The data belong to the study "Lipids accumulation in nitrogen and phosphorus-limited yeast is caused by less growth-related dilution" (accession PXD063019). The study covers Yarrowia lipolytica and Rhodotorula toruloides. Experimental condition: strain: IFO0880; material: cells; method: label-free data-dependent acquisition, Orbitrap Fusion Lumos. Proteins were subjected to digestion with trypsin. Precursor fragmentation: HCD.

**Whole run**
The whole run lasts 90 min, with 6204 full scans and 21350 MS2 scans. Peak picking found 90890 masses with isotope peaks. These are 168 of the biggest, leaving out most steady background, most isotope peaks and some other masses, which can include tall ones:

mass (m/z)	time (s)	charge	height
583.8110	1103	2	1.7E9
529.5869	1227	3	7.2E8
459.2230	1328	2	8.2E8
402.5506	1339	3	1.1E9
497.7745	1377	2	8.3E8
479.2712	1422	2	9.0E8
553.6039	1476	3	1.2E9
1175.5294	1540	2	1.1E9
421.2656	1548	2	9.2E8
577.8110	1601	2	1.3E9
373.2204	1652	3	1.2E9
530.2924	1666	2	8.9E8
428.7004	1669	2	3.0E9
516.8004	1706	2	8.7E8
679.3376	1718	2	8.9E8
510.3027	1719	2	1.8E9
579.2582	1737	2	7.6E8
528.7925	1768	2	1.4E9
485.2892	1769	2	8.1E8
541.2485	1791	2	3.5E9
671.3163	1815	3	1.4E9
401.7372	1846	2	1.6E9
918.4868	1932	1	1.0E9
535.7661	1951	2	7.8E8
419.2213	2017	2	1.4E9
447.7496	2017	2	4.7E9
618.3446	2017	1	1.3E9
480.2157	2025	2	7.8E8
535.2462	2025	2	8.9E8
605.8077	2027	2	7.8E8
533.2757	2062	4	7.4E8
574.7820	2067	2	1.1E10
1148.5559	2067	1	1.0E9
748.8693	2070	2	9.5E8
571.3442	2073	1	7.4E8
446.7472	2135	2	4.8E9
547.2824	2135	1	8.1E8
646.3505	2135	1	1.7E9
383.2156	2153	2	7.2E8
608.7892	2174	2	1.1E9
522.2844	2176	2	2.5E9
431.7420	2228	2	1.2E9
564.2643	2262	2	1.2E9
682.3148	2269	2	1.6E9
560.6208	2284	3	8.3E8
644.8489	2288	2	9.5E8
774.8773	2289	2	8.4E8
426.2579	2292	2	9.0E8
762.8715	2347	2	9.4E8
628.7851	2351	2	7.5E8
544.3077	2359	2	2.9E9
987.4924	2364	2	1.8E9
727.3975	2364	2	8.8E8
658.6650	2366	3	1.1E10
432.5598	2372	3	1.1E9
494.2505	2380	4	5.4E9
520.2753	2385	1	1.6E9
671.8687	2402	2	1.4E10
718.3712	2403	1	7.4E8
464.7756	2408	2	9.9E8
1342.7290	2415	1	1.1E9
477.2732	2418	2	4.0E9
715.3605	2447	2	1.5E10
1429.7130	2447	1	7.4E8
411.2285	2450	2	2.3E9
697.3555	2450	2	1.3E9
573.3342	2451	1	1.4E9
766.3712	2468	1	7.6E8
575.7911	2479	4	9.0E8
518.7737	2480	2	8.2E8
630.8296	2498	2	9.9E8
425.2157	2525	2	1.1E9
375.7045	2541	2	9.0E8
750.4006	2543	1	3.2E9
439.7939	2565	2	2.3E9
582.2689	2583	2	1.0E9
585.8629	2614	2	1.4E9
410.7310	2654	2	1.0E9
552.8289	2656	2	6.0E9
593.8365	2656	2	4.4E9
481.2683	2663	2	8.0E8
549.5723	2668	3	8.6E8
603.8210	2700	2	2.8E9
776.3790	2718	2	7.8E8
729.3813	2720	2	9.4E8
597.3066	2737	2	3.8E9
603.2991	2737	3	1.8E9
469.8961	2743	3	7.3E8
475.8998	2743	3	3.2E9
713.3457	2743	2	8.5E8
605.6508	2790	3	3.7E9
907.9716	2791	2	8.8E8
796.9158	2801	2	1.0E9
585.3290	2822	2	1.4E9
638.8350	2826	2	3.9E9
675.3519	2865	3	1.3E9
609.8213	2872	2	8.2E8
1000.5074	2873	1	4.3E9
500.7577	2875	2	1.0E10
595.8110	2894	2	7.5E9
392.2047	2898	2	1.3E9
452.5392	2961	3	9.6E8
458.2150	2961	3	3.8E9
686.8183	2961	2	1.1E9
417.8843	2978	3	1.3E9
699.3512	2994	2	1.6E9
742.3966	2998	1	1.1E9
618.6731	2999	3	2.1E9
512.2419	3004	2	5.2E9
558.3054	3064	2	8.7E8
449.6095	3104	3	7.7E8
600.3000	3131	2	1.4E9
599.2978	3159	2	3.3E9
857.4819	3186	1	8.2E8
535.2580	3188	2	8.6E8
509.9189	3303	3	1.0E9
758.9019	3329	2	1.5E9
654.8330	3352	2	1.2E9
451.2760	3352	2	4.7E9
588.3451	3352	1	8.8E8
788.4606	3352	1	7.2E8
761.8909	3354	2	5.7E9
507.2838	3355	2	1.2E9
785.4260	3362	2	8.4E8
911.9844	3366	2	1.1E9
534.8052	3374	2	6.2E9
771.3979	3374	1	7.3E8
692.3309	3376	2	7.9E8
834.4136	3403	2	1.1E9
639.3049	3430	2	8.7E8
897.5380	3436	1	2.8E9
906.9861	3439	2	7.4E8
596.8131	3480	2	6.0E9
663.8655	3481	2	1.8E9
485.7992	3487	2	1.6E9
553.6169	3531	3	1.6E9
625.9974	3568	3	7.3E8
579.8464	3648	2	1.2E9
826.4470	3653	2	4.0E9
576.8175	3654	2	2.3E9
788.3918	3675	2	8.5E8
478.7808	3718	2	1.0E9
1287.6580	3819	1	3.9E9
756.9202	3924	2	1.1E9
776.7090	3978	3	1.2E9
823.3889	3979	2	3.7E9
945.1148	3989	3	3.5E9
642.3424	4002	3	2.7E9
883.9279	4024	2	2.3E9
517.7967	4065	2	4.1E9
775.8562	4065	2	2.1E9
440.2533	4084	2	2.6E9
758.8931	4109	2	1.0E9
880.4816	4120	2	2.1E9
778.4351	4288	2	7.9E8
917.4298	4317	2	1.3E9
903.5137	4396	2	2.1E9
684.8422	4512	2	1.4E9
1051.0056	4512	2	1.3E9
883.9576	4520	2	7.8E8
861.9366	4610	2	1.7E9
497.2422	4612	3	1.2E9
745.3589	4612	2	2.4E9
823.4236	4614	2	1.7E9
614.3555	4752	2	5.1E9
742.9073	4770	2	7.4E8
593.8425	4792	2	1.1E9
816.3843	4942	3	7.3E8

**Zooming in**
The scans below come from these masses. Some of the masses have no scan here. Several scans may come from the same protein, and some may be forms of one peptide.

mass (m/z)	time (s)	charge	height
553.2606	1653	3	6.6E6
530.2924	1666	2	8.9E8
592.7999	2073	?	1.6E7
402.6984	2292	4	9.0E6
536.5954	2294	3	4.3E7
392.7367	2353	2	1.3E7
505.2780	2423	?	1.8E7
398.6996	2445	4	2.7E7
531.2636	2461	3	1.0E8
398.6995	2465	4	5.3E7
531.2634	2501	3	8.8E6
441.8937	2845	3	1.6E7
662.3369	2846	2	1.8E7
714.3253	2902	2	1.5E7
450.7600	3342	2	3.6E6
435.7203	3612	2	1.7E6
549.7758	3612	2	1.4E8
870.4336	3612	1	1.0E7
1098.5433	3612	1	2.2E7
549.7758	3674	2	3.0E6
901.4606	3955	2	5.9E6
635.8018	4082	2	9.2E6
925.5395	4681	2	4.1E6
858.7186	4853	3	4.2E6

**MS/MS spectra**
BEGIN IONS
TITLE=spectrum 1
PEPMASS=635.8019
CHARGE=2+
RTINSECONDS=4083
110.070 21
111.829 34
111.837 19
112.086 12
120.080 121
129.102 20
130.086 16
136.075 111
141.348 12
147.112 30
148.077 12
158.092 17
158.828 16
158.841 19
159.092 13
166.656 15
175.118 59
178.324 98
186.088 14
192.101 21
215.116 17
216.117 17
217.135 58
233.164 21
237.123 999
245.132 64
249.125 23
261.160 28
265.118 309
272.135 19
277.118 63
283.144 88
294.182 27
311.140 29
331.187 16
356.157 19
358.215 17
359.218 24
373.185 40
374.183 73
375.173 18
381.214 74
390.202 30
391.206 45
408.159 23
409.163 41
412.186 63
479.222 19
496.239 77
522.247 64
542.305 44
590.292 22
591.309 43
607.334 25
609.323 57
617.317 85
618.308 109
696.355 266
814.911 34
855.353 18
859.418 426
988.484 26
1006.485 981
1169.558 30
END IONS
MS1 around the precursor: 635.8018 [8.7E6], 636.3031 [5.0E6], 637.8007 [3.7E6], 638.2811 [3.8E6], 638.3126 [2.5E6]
Peptide: TYFYSLDSFK, probability 99%
Source protein: Polysaccharide lyase family 14 protein (FGENESH: predicted gene_7.12, A0A0K3CKN2)
Peak labels:
a2 237.123
y8 1006.485
y7 859.418
b2 265.118
y6 696.355
imm. F 120.080
imm. Y 136.075
internal-YF-CO 283.144
y4 496.239
y3 381.214
b3 412.186
y5 609.323
y5-H2O 591.309
y9 1169.558
y1 147.112
internal-YF 311.140
y2 294.182
y8-H2O 988.484
y1-H2O 129.102
y1-NH3 130.086

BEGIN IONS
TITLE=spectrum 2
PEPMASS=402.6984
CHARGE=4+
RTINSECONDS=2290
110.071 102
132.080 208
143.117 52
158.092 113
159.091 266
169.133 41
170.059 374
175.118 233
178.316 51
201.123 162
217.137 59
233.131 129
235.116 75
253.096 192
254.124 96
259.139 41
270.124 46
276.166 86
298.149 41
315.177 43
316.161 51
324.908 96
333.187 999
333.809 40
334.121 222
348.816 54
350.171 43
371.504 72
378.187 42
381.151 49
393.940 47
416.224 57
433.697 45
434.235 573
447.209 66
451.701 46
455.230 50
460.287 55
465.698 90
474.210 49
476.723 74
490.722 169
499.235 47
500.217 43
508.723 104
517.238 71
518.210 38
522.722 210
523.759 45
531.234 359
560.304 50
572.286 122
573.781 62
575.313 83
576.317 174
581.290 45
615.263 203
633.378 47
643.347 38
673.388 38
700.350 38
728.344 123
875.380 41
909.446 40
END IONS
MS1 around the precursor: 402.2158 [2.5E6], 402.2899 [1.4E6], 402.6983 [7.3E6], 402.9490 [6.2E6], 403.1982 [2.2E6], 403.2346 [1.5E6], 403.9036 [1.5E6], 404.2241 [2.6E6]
Peptide: WM[Oxidation]IPHHENLTGTR, probability 99%
Source protein: NADH dehydrogenase [ubiquinone] 1 alpha subcomplex subunit (FGENESH: predicted gene_6.369, A0A0K3CK36)
Peak labels:
y3 333.187
y4 434.235
b8++ 531.234
imm. W 159.091
y1 175.118
b2 334.121
b8-NH3++ 522.722
internal-PHHEN 615.263
internal-PHHENL 728.344
y10-H2O++ 572.286
y1-NH3 158.092
imm. H 110.071
y2 276.166
internal-PH 235.116
b3 447.209
y4-H2O 416.224
y3-NH3 316.161
y8-H2O++ 455.230
internal-HEN 381.151
b7++ 474.210
b2-CH4SO 270.124
y10++ 581.290
y9-H2O++ 523.759
y3-H2O 315.177
y2-NH3 259.139
y8-H2O 909.446
internal-HHEN 518.210
y6-H2O 643.347

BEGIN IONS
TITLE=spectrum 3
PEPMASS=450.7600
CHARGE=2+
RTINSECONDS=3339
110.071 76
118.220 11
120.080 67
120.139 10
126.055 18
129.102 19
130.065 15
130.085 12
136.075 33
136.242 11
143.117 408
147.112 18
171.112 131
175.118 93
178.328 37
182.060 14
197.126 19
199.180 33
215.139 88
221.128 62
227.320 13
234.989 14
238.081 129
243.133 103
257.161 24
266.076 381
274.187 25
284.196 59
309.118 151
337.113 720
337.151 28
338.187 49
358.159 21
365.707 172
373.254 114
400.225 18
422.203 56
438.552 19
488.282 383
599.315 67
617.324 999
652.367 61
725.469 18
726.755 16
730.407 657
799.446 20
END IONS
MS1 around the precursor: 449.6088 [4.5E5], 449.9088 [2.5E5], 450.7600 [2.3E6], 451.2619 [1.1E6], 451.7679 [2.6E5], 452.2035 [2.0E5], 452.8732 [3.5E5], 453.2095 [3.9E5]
Peptide: GLIEDVVR, probability 95%
Source protein: BY PROTMAP: gi|472585604|gb|EMS23155.1| zinc finger, C3HC-like protein [Rhodosporidium toruloides NP11] gi|647400711|emb|CDR46409.1| RHTO0S12e04148g1_1 [Rhodosporidium toruloides] (FGENESH: predicted gene_14.94, A0A0K3CNW1)
Peak labels:
y5 617.324
y6 730.407
a2 143.117
y4 488.282
y6++ 365.707
b2 171.112
y3 373.254
internal-IE 243.133
y1 175.118
internal-IE-CO 215.139
y5-H2O 599.315
b3 284.196
y2 274.187
y2-NH3 257.161
internal-IED 358.159

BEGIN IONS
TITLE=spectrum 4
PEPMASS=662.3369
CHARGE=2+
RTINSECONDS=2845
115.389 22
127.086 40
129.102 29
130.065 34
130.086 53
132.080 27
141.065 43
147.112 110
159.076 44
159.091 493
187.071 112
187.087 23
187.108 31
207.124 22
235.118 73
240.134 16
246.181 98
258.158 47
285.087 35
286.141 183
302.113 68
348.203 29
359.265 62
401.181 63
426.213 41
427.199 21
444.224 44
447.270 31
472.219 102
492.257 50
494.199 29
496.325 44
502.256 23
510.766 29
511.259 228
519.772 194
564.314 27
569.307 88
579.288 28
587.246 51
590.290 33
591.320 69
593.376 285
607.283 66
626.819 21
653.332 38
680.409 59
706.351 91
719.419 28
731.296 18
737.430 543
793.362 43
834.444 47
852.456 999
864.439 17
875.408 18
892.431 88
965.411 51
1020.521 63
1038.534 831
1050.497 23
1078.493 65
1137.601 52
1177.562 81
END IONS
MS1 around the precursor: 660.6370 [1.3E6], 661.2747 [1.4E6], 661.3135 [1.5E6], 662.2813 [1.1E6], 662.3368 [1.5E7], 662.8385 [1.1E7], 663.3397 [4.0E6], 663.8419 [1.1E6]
Peptide: ADVWDGSPHLVK, probability 99%
Source protein: RNA polymerase II subunit A C-terminal domain phosphatase (AAT19DRAFT_14250, A0A2T0AB46)
Peak labels:
y8 852.456
y9 1038.534
y7 737.430
imm. W 159.091
y5 593.376
y9-NH3++ 511.259
y9++ 519.772
b3 286.141
b2 187.071
y1 147.112
b4 472.219
y2 246.181
y10++ 569.307
b11 1177.562
internal-PH 235.118
internal-WD 302.113
b10 1078.493
internal-DVW 401.181
y9-H2O 1020.521
y3 359.265
y6 680.409
y1-NH3 130.086
y10 1137.601
b9 965.411
b5 587.246
y8-H2O 834.444
a2 159.076
y4 496.325
a4 444.224
parent-H2O++ 653.332
internal-PHLV 447.270
internal-PHL 348.203
y9-H2O++ 510.766
y1-H2O 129.102
y7-H2O 719.419
a10 1050.497
internal-PH-CO 207.124
y11++ 626.819
b7 731.296

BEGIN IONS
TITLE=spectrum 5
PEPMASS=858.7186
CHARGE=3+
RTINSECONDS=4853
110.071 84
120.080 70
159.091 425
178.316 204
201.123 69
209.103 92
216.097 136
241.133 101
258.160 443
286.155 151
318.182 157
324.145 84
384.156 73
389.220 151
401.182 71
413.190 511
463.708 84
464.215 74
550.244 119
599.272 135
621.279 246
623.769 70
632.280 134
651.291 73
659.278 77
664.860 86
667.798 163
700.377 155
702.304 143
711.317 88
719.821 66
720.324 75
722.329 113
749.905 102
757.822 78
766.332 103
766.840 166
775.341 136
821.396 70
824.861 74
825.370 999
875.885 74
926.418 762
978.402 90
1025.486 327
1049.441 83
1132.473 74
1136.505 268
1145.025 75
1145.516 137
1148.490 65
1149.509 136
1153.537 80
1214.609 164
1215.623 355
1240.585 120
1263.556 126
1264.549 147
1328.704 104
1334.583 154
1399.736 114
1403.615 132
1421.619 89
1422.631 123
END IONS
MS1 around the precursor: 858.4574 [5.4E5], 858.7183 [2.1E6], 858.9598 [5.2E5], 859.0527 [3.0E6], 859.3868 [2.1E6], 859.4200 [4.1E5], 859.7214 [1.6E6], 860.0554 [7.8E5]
Peptide: WVDFVSHDYNASQVTPEWHAW, probability 99%
Source protein: NADH dehydrogenase [ubiquinone] 1 alpha subcomplex subunit (FGENESH: predicted gene_6.369, A0A0K3CK36)
Peak labels:
y6 825.370
y7 926.418
y3 413.190
a2 258.160
imm. W 159.091
y8 1025.486
y9-NH3 1136.505
internal-PEWHA 621.279
b13-NH3++ 766.840
b11++ 667.798
b11 1334.583
b2 286.155
b10 M+1 1264.549
b12-H2O++ 702.304
y19++ M+1 1145.516
b9 1149.509
b13++ 775.341
internal-SQ 216.097
y4 599.272
b10++ 632.280
b12-H2O 1403.615
b10 1263.556
b12 M+1 1422.631
y10 1240.585
internal-PEWH 550.244
b13-H2O++ 766.332
internal-HA 209.103
b12 1421.619
b12++ 711.317
imm. H 110.071
y7++ 463.708
internal-WH 324.145
y9 1153.537
b11-NH3++ 659.278
y19++ 1145.025
b14++ 824.861
b3 401.182
imm. F 120.080
b10-NH3++ 623.769
internal-VT 201.123

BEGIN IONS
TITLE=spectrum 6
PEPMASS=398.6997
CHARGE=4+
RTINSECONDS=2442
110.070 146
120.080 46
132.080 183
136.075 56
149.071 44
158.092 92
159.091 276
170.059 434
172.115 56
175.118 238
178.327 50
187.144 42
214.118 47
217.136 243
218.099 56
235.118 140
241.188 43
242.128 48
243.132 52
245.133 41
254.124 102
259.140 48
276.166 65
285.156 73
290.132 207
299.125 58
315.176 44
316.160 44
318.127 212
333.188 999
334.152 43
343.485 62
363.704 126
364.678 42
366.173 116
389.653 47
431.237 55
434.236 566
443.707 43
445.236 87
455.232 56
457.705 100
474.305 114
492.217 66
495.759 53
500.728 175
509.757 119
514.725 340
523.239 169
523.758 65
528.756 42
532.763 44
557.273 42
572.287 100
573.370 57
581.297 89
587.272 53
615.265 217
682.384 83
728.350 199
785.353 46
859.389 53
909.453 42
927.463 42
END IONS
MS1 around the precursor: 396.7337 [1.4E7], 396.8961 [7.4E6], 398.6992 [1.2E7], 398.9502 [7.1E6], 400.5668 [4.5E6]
Compared with scan 2, this peptide measures about 15.99 Da lighter. Shared peaks include that scan's y1, y2, y3, y4 and y10++. Moved by the same mass, divided by the ion's charge: scan 2's b2 to 318.127, b8++ to 523.239.
Peptide: WMIPHHENLTGTR, probability 99%
Source protein: NADH dehydrogenase [ubiquinone] 1 alpha subcomplex subunit (FGENESH: predicted gene_6.369, A0A0K3CK36)
Peak labels:
y3 333.188
y4 434.236
b8-NH3++ 514.725
imm. W 159.091
internal-MI-CO 217.136
y1 175.118
internal-PHHEN 615.265
b2 318.127
a2 290.132
internal-PHHENL 728.350
b8++ 523.239
imm. H 110.070
internal-PH 235.118
y10-H2O++ 572.287
y1-NH3 158.092
y10++ 581.297
y9-H2O++ 523.758
y2 276.166
y8-H2O++ 455.232
y2-NH3 259.140
y3-H2O 315.176
y3-NH3 316.160
y9++ 532.763
y8 927.463
y8-H2O 909.453
internal-MI 245.133

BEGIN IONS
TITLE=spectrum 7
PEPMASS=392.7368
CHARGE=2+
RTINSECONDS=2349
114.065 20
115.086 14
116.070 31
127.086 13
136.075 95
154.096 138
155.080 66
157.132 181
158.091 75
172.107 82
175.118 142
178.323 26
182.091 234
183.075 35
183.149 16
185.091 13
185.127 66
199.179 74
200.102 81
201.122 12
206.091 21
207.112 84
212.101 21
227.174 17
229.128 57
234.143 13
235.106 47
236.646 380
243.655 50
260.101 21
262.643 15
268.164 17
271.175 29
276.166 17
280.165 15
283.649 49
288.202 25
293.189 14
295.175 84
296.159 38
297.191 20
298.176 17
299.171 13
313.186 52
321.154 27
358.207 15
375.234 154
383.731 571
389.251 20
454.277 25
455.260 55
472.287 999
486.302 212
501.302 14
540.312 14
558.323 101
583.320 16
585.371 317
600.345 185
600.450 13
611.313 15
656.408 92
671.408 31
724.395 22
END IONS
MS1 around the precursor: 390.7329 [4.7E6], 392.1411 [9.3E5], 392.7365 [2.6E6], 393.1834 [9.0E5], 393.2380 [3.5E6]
Peptide: QALPSLR, probability 99%
Source protein: Putative membrane protein (FGENESH: predicted gene_3.370, A0A0K3CAY7)
Peak labels:
y4 472.287
parent-H2O++ 383.731
y4++ 236.646
y5 585.371
b2-H2O 182.091
internal-AL-CO 157.132
y3 375.234
y1 175.118
y6 656.408
b3-H2O 295.175
a2 172.107
b2 200.102
y1-NH3 158.091
internal-AL 185.127
y4-NH3 455.260
b3 313.186
b3-NH3 296.159
b2-NH3 183.075
y2-NH3 271.175
y4-H2O 454.277
y2 288.202
internal-LPS 298.176
y3-NH3 358.207
internal-LPS-H2O 280.165
y5++ 293.189
internal-PS 185.091
internal-SL 201.122

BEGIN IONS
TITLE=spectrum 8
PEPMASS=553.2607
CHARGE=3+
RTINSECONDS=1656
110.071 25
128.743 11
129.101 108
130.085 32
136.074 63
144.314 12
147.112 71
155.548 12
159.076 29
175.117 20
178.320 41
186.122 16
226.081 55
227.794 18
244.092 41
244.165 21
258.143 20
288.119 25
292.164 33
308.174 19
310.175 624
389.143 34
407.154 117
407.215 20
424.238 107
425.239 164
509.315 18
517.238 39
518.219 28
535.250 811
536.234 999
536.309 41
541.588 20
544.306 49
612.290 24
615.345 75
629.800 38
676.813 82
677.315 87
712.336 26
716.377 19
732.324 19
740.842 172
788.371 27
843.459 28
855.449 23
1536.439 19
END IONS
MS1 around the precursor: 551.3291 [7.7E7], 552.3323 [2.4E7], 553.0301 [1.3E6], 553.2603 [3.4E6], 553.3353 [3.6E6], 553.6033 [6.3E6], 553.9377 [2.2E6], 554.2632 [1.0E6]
Peptide: no reliable match

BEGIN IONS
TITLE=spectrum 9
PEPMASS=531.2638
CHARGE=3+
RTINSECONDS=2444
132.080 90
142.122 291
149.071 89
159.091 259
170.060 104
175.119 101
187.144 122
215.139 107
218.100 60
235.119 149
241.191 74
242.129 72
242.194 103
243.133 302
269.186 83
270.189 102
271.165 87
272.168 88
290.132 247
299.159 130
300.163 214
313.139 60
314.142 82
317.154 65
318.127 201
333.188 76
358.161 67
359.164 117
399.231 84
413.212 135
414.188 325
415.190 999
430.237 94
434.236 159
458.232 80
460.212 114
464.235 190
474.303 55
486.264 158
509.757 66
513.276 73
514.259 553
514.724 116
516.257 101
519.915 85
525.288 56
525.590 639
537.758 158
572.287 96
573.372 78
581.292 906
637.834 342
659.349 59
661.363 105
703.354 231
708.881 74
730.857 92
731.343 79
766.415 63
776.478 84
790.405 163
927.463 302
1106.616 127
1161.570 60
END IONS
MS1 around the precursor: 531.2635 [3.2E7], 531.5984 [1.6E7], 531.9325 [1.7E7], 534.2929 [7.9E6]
The same neutral mass as scan 6, in a different charge state and at about the same time. Recurring here: that scan's b2, y1, y3, y4, y8 and y10++.
Peptide: WMIPHHENLTGTR, probability 99%
Source protein: NADH dehydrogenase [ubiquinone] 1 alpha subcomplex subunit (FGENESH: predicted gene_6.369, A0A0K3CK36)
Peak labels:
y10++ 581.292
parent-NH3+++ 525.590
y11++ 637.834
y8 927.463
imm. W 159.091
a2 290.132
y12++ 703.354
b2 318.127
y8++ 464.235
y7 790.405
y4 434.236
b8-NH3++ 514.724
y6 661.363
y1 175.119
y10-H2O++ 572.287
y3 333.188
y10 1161.570

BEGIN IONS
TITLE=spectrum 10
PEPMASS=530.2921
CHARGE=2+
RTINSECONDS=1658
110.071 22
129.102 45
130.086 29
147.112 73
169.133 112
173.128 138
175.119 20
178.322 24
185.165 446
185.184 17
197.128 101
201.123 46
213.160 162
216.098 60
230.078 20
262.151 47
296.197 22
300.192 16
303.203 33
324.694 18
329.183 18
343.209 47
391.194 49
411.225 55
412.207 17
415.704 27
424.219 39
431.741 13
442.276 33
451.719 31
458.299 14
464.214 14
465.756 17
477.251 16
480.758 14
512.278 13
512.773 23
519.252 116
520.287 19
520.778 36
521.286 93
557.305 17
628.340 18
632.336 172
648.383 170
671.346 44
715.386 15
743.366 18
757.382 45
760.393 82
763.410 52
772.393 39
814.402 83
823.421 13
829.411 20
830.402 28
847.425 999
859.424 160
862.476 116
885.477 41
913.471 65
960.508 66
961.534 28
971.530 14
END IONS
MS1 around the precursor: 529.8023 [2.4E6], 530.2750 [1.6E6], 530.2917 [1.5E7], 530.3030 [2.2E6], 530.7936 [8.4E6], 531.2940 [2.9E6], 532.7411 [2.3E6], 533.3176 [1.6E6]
Peptide: VISQLQESR, probability 99%
Source protein: Vacuolar assembling protein VPS41 (AAT19DRAFT_16034, A0A2T0A5I4)
Peak labels:
y7 847.425
a2 185.165
y5 632.336
b2 213.160
internal-IS-CO 173.128
y4 519.252
parent-H2O++ 521.286
y6 760.393
y8 960.508
internal-SQ 216.098
b4-NH3 411.225
y3 391.194
y2 262.151
internal-IS 201.123
b8 885.477
y7++ 424.219
y7-NH3 830.402
y7-NH3++ 415.704
y7-H2O 829.411
y1 175.119
y6-NH3 743.366
internal-ISQ 329.183
b3 300.192
y8++ 480.758

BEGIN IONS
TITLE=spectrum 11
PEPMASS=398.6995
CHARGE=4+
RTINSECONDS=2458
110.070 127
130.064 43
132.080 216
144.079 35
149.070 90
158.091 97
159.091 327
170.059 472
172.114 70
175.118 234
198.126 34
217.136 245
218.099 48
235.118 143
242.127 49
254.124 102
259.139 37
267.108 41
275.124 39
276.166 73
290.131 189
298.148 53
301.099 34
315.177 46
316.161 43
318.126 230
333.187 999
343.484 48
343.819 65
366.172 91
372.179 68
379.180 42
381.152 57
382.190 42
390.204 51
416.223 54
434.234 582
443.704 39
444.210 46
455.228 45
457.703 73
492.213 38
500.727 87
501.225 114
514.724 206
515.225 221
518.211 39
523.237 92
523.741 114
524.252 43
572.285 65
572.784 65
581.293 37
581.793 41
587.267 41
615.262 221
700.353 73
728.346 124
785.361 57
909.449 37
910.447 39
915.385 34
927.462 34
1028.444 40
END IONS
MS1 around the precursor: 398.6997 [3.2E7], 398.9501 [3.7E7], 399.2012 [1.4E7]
Same neutral mass as scan 9, at another charge and at about the same time. Shared peaks include scan 9's b2, y1, y3, y4, y8 and y10++.
Peptide: WMIPHHENLTGTR, probability 99%
Source protein: NADH dehydrogenase [ubiquinone] 1 alpha subcomplex subunit (FGENESH: predicted gene_6.369, A0A0K3CK36)
Peak labels:
y3 333.187
y4 434.234
imm. W 159.091
y1 175.118
b2 318.126
b8-NH3++ M+1 515.225
internal-PHHEN 615.262
b8-NH3++ 514.724
a2 290.131
internal-PH 235.118
imm. H 110.070
internal-PHHENL 728.346
b8++ M+1 523.741
y1-NH3 158.091
b8++ 523.237
y2 276.166
internal-PHH 372.179
y10-H2O++ M+1 572.784
y10-H2O++ 572.285
internal-HEN 381.152
y4-H2O 416.223
y3-H2O 315.177
y8-H2O++ 455.228
y3-NH3 316.161
y9-NH3++ 524.252
y10++ M+1 581.793
internal-HE 267.108
b8-NH3 1028.444
y8-H2O M+1 910.447
internal-HH 275.124
internal-HHEN 518.211
y10++ 581.293
y2-NH3 259.139
y8-H2O 909.449
y8 927.462

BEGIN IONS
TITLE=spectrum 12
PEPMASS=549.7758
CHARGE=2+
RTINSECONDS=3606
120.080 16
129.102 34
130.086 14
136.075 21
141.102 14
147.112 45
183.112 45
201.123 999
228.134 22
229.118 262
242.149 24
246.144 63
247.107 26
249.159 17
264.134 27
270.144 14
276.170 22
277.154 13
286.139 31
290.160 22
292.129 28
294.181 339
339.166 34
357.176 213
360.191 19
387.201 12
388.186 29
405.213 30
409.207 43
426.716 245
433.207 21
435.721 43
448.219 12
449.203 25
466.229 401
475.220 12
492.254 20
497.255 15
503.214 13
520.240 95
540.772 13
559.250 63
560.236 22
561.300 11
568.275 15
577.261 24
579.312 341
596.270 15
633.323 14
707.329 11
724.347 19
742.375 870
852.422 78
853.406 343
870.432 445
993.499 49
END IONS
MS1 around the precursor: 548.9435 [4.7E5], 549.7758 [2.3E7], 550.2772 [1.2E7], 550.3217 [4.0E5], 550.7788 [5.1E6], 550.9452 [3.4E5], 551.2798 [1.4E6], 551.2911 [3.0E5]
Peptide: DLQYIGDFK, probability 99%
Source protein: NADH dehydrogenase [ubiquinone] 1 alpha subcomplex subunit (FGENESH: predicted gene_6.369, A0A0K3CK36)
Peak labels:
a2 201.123
y6 742.375
y7 870.432
y4 466.229
y7-NH3 853.406
y5 579.312
y2 294.181
b2 229.118
y7-H2O++ 426.716
b3 357.176
b4 520.240
y7-H2O 852.422
y1 147.112
y3 409.207
y7++ 435.721
b3-H2O 339.166
y1-H2O 129.102
internal-IGD 286.139
internal-LQY 405.213
internal-QY 292.129
internal-QY-CO 264.134
y4-NH3 449.203
internal-LQ 242.149
y2-H2O 276.170
y5++ 290.160
imm. Y 136.075
internal-IGDF 433.207
imm. F 120.080
y1-NH3 130.086
b5 633.323
parent-H2O++ 540.772
y2-NH3 277.154
b4-NH3 503.214
y4-H2O 448.219
y5-H2O 561.300

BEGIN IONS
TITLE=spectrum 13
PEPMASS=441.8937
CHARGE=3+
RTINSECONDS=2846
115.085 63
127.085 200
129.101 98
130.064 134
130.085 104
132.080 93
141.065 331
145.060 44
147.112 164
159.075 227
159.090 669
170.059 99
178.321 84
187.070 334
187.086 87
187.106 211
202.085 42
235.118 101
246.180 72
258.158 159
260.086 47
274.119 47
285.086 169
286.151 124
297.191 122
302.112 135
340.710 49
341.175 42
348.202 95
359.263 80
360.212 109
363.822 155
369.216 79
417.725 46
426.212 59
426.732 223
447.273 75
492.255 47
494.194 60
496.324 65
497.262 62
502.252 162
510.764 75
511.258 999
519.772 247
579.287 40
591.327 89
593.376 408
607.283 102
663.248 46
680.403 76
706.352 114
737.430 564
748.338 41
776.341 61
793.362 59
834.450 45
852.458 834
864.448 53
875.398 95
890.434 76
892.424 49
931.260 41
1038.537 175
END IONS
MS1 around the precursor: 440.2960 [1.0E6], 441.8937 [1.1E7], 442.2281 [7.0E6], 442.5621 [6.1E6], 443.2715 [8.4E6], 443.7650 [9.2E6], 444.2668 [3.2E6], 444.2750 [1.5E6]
Same neutral mass as scan 4, in a different charge state and at about the same time. Shared peaks include scan 4's y3, y4, y5, y6, y7, y8, y9 and y9++.
Peptide: ADVWDGSPHLVK, probability 99%
Source protein: RNA polymerase II subunit A C-terminal domain phosphatase (AAT19DRAFT_14250, A0A2T0AB46)
Peak labels:
y9-NH3++ 511.258
y8 852.458
imm. W 159.090
y7 737.430
y5 593.376
b2 187.070
y9++ 519.772
a2 159.075
y8++ 426.732
y9 1038.537
y1 147.112
internal-WD 302.112
y5++ 297.191
y7-H2O++ 360.212
y1-NH3 130.085
internal-PH 235.118
y1-H2O 129.101
internal-PHL 348.202
y3 359.263
y7++ 369.216
y6 680.403
y9-H2O++ 510.764
internal-PHLV 447.273
y2 246.180
y4 496.324
y6++ 340.710
internal-WD-CO 274.119
internal-DGS 260.086
y8-H2O++ 417.725
y8-H2O 834.450
internal-GS 145.060

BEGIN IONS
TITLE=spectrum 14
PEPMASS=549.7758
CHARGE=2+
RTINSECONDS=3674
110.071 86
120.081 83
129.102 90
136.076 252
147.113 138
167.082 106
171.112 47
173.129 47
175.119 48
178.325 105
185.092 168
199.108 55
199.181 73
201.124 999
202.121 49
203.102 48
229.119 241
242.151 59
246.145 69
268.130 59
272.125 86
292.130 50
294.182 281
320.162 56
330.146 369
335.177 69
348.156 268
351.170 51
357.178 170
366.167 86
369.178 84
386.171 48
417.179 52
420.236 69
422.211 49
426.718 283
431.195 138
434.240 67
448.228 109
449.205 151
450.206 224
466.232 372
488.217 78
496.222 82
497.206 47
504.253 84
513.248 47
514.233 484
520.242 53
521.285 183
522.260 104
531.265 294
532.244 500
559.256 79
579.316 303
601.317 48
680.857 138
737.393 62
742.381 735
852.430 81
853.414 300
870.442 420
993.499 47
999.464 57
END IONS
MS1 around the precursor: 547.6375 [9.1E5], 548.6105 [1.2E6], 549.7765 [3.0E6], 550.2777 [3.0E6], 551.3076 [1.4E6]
Same precursor as scan 12. The peaks in common include scan 12's b3, b4, y1, y2, y4, y5, y6 and y7.
Peptide: DLQYIGDFK, probability 99%
Source protein: NADH dehydrogenase [ubiquinone] 1 alpha subcomplex subunit (FGENESH: predicted gene_6.369, A0A0K3CK36)
Peak labels:
a2 201.124
y6 742.381
y7 870.442
y4 466.232
y5 579.316
y7-NH3 853.414
y7-H2O++ 426.718
y2 294.182
imm. Y 136.076
b2 229.119
b3 357.178
y4-NH3 449.205
y1 147.113
y1-H2O 129.102
imm. F 120.081
y7-H2O 852.430
internal-LQ 242.151
b4 520.242
internal-QY 292.130
internal-IG 171.112

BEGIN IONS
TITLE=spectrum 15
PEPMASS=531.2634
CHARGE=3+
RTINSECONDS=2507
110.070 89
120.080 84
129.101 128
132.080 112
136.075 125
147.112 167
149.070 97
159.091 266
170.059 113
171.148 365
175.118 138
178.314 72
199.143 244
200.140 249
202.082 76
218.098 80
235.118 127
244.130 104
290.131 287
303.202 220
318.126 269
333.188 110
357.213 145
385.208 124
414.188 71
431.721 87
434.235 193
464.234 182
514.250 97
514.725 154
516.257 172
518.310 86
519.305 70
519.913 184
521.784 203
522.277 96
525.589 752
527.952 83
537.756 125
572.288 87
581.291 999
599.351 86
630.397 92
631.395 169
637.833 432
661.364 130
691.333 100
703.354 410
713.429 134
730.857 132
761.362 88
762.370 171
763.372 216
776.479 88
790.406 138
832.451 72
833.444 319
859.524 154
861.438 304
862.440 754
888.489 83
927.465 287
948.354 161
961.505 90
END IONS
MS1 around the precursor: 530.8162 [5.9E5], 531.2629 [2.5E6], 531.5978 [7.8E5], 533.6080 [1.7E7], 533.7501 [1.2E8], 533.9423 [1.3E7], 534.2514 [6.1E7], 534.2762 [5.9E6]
The same neutral mass as scan 11, at another charge. The peaks in common include scan 11's b2, y1, y3, y4, y8 and y10++.
Peptide: WMIPHHENLTGTR, probability 99%
Source protein: NADH dehydrogenase [ubiquinone] 1 alpha subcomplex subunit (FGENESH: predicted gene_6.369, A0A0K3CK36)
Peak labels:
y10++ 581.291
parent-NH3+++ 525.589
y11++ 637.833
y12++ 703.354
y8 927.465
a2 290.131
b2 318.126
imm. W 159.091
y4 434.235
y8++ 464.234
b8-NH3++ 514.725
y1 175.118
y7 790.406
y6 661.364
internal-PH 235.118
y3 333.188
imm. H 110.070
y10-H2O++ 572.288

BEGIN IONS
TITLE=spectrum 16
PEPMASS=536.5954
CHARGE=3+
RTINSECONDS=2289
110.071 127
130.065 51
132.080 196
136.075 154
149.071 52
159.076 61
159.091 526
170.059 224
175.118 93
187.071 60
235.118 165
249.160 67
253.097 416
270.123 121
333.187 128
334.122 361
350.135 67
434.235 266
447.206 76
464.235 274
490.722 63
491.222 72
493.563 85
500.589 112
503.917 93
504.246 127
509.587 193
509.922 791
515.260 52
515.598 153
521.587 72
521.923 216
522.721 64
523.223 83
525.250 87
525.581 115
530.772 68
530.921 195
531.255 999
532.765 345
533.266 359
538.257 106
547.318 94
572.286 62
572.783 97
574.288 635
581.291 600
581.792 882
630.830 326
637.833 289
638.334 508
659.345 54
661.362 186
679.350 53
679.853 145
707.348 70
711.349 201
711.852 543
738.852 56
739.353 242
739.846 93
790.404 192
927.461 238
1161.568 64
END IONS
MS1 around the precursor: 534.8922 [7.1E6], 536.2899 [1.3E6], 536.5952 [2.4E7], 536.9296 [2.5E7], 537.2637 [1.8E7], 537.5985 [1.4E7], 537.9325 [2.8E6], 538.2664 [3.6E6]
Same neutral mass as scan 2, at another charge and at about the same time. Shared peaks include that scan's b2, b3, y1, y3, y4 and y10++.
Peptide: WM[Oxidation]IPHHENLTGTR, probability 99%
Source protein: NADH dehydrogenase [ubiquinone] 1 alpha subcomplex subunit (FGENESH: predicted gene_6.369, A0A0K3CK36)
Peak labels:
y10++ 581.291
imm. W 159.091
b2 334.122
y9++ M+1 533.266
y9++ 532.765
y11++ 637.833
y8++ 464.235
y4 434.235
y8 927.461
y12++ 711.349
parent-NH3+++ 530.921
y7 790.404
y6 661.362
y3 333.187
imm. H 110.071
b2-CH4SO 270.123
y10-NH3++ 572.783
y5 547.318
y1 175.118
b8-NH3++ M+1 523.223
b3 447.206
y10 1161.568
b8-NH3++ 522.721
y10-H2O++ 572.286
y12-CH4SO++ 679.350
parent-CH4SO+++ 515.260

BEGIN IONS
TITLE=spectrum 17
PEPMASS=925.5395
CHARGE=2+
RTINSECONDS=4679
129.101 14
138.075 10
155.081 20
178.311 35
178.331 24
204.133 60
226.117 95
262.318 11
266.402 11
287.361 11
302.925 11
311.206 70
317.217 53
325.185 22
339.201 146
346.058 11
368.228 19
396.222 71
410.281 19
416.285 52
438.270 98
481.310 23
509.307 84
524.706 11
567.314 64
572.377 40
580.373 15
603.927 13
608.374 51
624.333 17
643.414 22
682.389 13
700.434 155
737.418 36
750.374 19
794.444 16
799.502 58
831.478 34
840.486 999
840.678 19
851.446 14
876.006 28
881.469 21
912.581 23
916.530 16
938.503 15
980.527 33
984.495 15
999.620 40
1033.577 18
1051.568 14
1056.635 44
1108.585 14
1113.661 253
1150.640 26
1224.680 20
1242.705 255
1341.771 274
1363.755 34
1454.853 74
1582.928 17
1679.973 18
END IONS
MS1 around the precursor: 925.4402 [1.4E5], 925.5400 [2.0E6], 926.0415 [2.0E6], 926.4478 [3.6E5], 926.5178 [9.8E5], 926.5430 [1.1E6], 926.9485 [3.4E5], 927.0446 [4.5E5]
Peptide: VAPGAIVEGGSLVGAGVVLGK, probability 99%
Source protein: Translation initiation factor eIF2B subunit epsilon (FGENESH: predicted gene_17.104, A0A0K3CS94)
Peak labels:
y19++ 840.486
y15 1341.771
y14 1242.705
y13 1113.661
y8 700.434
internal-PGAI 339.201
internal-PGAIV 438.270
internal-APG 226.117
b6 509.307
y16 1454.853
b5 396.222
internal-PGAIVE 567.314
y2 204.133
y9 799.502
y3 317.217
y4 416.285
b7 608.374
y12 1056.635
y6 572.377
y11 999.620
b8 737.418
y19-H2O++ 831.478
y20++ 876.006
b13 1150.640
y10 912.581
a6 481.310
y7 643.414
b4 325.185
internal-PG 155.081
y14-H2O 1224.680
a5 368.228
y19 1679.973
b12-H2O 1033.577
y18 1582.928
b9 794.444
parent-H2O++ 916.530
b11 938.503
y1-H2O 129.101
b12 1051.568
b10 851.446

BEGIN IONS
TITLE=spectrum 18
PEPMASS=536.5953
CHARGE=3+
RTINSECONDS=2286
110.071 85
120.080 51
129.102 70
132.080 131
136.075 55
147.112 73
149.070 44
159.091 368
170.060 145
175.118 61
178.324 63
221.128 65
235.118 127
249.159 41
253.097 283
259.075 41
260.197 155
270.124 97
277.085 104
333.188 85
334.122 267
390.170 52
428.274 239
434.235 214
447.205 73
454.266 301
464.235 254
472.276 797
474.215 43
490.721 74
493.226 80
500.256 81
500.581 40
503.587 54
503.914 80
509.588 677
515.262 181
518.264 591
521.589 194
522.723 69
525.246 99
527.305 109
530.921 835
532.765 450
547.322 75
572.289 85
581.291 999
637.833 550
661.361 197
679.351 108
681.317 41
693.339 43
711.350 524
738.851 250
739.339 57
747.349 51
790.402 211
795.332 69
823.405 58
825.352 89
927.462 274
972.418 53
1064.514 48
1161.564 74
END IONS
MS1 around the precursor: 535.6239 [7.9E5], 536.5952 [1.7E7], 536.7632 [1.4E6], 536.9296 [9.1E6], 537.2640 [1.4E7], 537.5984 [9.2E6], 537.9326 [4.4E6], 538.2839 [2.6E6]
Same precursor as scan 16 and at about the same time. Shared peaks include that scan's y7, y8, y8++, y9++, y10, y10++, y11++ and y12++.
Peptide: WM[Oxidation]IPHHENLTGTR, probability 99%
Source protein: NADH dehydrogenase [ubiquinone] 1 alpha subcomplex subunit (FGENESH: predicted gene_6.369, A0A0K3CK36)
Peak labels:
y10++ 581.291
parent-NH3+++ 530.921
y11++ 637.833
y12++ 711.350
y9++ 532.765
imm. W 159.091
y8 927.462
b2 334.122
y8++ 464.235
y4 434.235
y7 790.402
y6 661.361
parent-CH4SO+++ 515.262
internal-PH 235.118
y12-CH4SO++ 679.351
b2-CH4SO 270.124
imm. H 110.071
y3 333.188
y10-H2O++ 572.289
y5 547.322
y10 1161.564
b3 447.205
b8-NH3++ 522.723
y1 175.118
y9 1064.514
b7++ 474.215
b5 681.317

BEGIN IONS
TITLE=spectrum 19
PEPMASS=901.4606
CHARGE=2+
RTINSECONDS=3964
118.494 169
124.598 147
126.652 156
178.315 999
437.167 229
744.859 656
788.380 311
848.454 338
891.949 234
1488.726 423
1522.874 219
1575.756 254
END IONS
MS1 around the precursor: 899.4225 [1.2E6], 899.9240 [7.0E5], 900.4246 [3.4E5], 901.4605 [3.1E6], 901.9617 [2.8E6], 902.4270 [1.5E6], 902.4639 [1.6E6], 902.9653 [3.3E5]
Peptide: IISPDGEELSSDAISLR, probability 60%
Source protein: Vacuolar assembling protein VPS41 (AAT19DRAFT_16034, A0A2T0A5I4), if the peptide is right
Peak labels:
y14++ 744.859
y14 1488.726
y8 848.454
y15++ 788.380
y15 1575.756

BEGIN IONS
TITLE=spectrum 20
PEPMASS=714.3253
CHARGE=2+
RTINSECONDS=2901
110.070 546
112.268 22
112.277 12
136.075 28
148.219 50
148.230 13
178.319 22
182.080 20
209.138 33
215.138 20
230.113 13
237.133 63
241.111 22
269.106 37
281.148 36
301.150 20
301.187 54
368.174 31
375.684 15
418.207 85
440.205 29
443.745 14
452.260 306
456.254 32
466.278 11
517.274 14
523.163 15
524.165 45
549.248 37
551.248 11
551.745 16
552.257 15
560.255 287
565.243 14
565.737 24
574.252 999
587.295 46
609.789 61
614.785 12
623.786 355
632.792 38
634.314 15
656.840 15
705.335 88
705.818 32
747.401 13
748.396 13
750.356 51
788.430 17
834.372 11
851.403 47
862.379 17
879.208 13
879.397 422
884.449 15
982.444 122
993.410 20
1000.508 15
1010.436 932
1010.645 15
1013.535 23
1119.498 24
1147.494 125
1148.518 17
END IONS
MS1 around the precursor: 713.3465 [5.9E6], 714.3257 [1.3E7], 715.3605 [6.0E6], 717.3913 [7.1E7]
Peptide: RVAEMYEMHVY, probability 99%
Source protein: RNA polymerase II subunit A C-terminal domain phosphatase (AAT19DRAFT_14250, A0A2T0AB46)
Peak labels:
b9++ 574.252
b8 1010.436
imm. H 110.070
b7 879.397
b10++ 623.786
b9 1147.494
a8 982.444
y3 418.207
internal-HV 237.133
b6 750.356
a7 851.403
b5 587.295
internal-MH 269.106
y4 549.248
y2 281.148
internal-HV-CO 209.138
b4 456.254
internal-MHV 368.174
b7++ 440.205
imm. Y 136.075
a9 1119.498
b9-NH3++ 565.737
internal-MH-CO 241.111
b8-NH3 993.410
y1 182.080
b7-NH3 862.379
b6++ 375.684
b9-H2O++ 565.243
b10-H2O++ 614.785

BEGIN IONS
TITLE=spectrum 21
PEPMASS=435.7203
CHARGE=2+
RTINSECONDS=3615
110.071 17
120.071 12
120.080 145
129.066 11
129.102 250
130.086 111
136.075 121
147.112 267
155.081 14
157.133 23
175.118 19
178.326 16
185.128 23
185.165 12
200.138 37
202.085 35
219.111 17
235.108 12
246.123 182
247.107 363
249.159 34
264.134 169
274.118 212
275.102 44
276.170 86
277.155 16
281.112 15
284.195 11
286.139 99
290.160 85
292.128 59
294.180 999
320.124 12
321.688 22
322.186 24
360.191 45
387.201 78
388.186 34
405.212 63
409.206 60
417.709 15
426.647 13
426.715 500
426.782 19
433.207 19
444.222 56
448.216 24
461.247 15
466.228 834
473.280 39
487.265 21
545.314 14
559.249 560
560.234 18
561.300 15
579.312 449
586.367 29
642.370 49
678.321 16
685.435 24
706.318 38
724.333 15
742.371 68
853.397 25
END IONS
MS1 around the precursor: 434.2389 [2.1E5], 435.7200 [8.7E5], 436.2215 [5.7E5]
Relative to scan 12, this peptide measures about 228.11 Da lighter. The two peak together, so the shorter may have broken off the longer in the ion source. Recurring here: scan 12's y1, y2, y3, y4, y5, y5++ and y6. Moved by the same mass: scan 12's b4 to 292.128 (b2 here), b5 to 405.212 (b3 here).
Peptide: QYIGDFK, probability 99%
Source protein: NADH dehydrogenase [ubiquinone] 1 alpha subcomplex subunit (FGENESH: predicted gene_6.369, A0A0K3CK36)
Peak labels:
y2 294.180
y4 466.228
b5-H2O 559.249
parent-H2O++ 426.715
y5 579.312
y1 147.112
y1-H2O 129.102
b2-H2O 274.118
a2 264.134
imm. F 120.080
imm. Y 136.075
y1-NH3 130.086
internal-IGD 286.139
y2-H2O 276.170
y5++ 290.160
b3-H2O 387.201
y6 742.371
b3 405.212
y3 409.206
b2 292.128
b4-H2O 444.222
b2-NH3 275.102
b6-H2O 706.318
b3-NH3 388.186
y4-H2O 448.216
internal-IGDF 433.207
b5-NH3 560.234
y2-NH3 277.155
y5-H2O 561.300
b6 724.333
internal-GDF 320.124

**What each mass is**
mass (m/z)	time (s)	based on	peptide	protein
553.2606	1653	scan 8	not assigned	-
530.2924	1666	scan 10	VISQLQESR	Vacuolar assembling protein VPS41 (A0A2T0A5I4)
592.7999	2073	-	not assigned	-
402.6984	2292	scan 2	WM[Oxidation]IPHHENLTGTR	NADH dehydrogenase [ubiquinone] 1 alpha subcomplex subunit (A0A0K3CK36)
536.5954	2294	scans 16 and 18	WM[Oxidation]IPHHENLTGTR	NADH dehydrogenase [ubiquinone] 1 alpha subcomplex subunit (A0A0K3CK36)
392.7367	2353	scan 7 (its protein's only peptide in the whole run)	QALPSLR	Putative membrane protein (A0A0K3CAY7) (rests on one peptide)
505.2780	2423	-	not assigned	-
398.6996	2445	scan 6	WMIPHHENLTGTR	NADH dehydrogenase [ubiquinone] 1 alpha subcomplex subunit (A0A0K3CK36)
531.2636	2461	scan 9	WMIPHHENLTGTR	NADH dehydrogenase [ubiquinone] 1 alpha subcomplex subunit (A0A0K3CK36)
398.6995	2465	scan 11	WMIPHHENLTGTR	NADH dehydrogenase [ubiquinone] 1 alpha subcomplex subunit (A0A0K3CK36)
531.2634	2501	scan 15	WMIPHHENLTGTR	NADH dehydrogenase [ubiquinone] 1 alpha subcomplex subunit (A0A0K3CK36)
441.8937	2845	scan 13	ADVWDGSPHLVK	RNA polymerase II subunit A C-terminal domain phosphatase (A0A2T0AB46)
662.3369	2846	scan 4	ADVWDGSPHLVK	RNA polymerase II subunit A C-terminal domain phosphatase (A0A2T0AB46)
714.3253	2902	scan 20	RVAEMYEMHVY	RNA polymerase II subunit A C-terminal domain phosphatase (A0A2T0AB46)
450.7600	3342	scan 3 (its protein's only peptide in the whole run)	GLIEDVVR	BY PROTMAP: gi|472585604|gb|EMS23155.1| zinc finger, C3HC-like protein [Rhodosporidium toruloides NP11] gi|647400711|emb|CDR46409.1| RHTO0S12e04148g1_1 [Rhodosporidium toruloides] (A0A0K3CNW1) (rests on one peptide)
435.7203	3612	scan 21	QYIGDFK	NADH dehydrogenase [ubiquinone] 1 alpha subcomplex subunit (A0A0K3CK36)
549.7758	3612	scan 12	DLQYIGDFK	NADH dehydrogenase [ubiquinone] 1 alpha subcomplex subunit (A0A0K3CK36)
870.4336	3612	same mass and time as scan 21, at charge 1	QYIGDFK	NADH dehydrogenase [ubiquinone] 1 alpha subcomplex subunit (A0A0K3CK36)
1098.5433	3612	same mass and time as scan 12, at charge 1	DLQYIGDFK	NADH dehydrogenase [ubiquinone] 1 alpha subcomplex subunit (A0A0K3CK36)
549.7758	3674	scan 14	DLQYIGDFK	NADH dehydrogenase [ubiquinone] 1 alpha subcomplex subunit (A0A0K3CK36)
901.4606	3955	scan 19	IISPDGEELSSDAISLR (uncertain)	Vacuolar assembling protein VPS41 (A0A2T0A5I4), if the peptide is right
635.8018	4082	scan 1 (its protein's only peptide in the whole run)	TYFYSLDSFK	Polysaccharide lyase family 14 protein (A0A0K3CKN2) (rests on one peptide)
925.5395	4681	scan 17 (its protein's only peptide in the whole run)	VAPGAIVEGGSLVGAGVVLGK	Translation initiation factor eIF2B subunit epsilon (A0A0K3CS94) (rests on one peptide)
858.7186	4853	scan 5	WVDFVSHDYNASQVTPEWHAW	NADH dehydrogenase [ubiquinone] 1 alpha subcomplex subunit (A0A0K3CK36)

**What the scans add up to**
- Scans 2, 5, 6, 9, 11, 12, 14, 15, 16, 18 and 21: 4 peptides of NADH dehydrogenase [ubiquinone] 1 alpha subcomplex subunit (FGENESH: predicted gene_6.369, A0A0K3CK36). These scans cover residues 28-36, 63-83 and 105-117 of its 141 residues.
- Scans 4, 13 and 20: 2 peptides of RNA polymerase II subunit A C-terminal domain phosphatase (AAT19DRAFT_14250, A0A2T0AB46). These scans cover residues 264-274 and 332-343 of its 887 residues.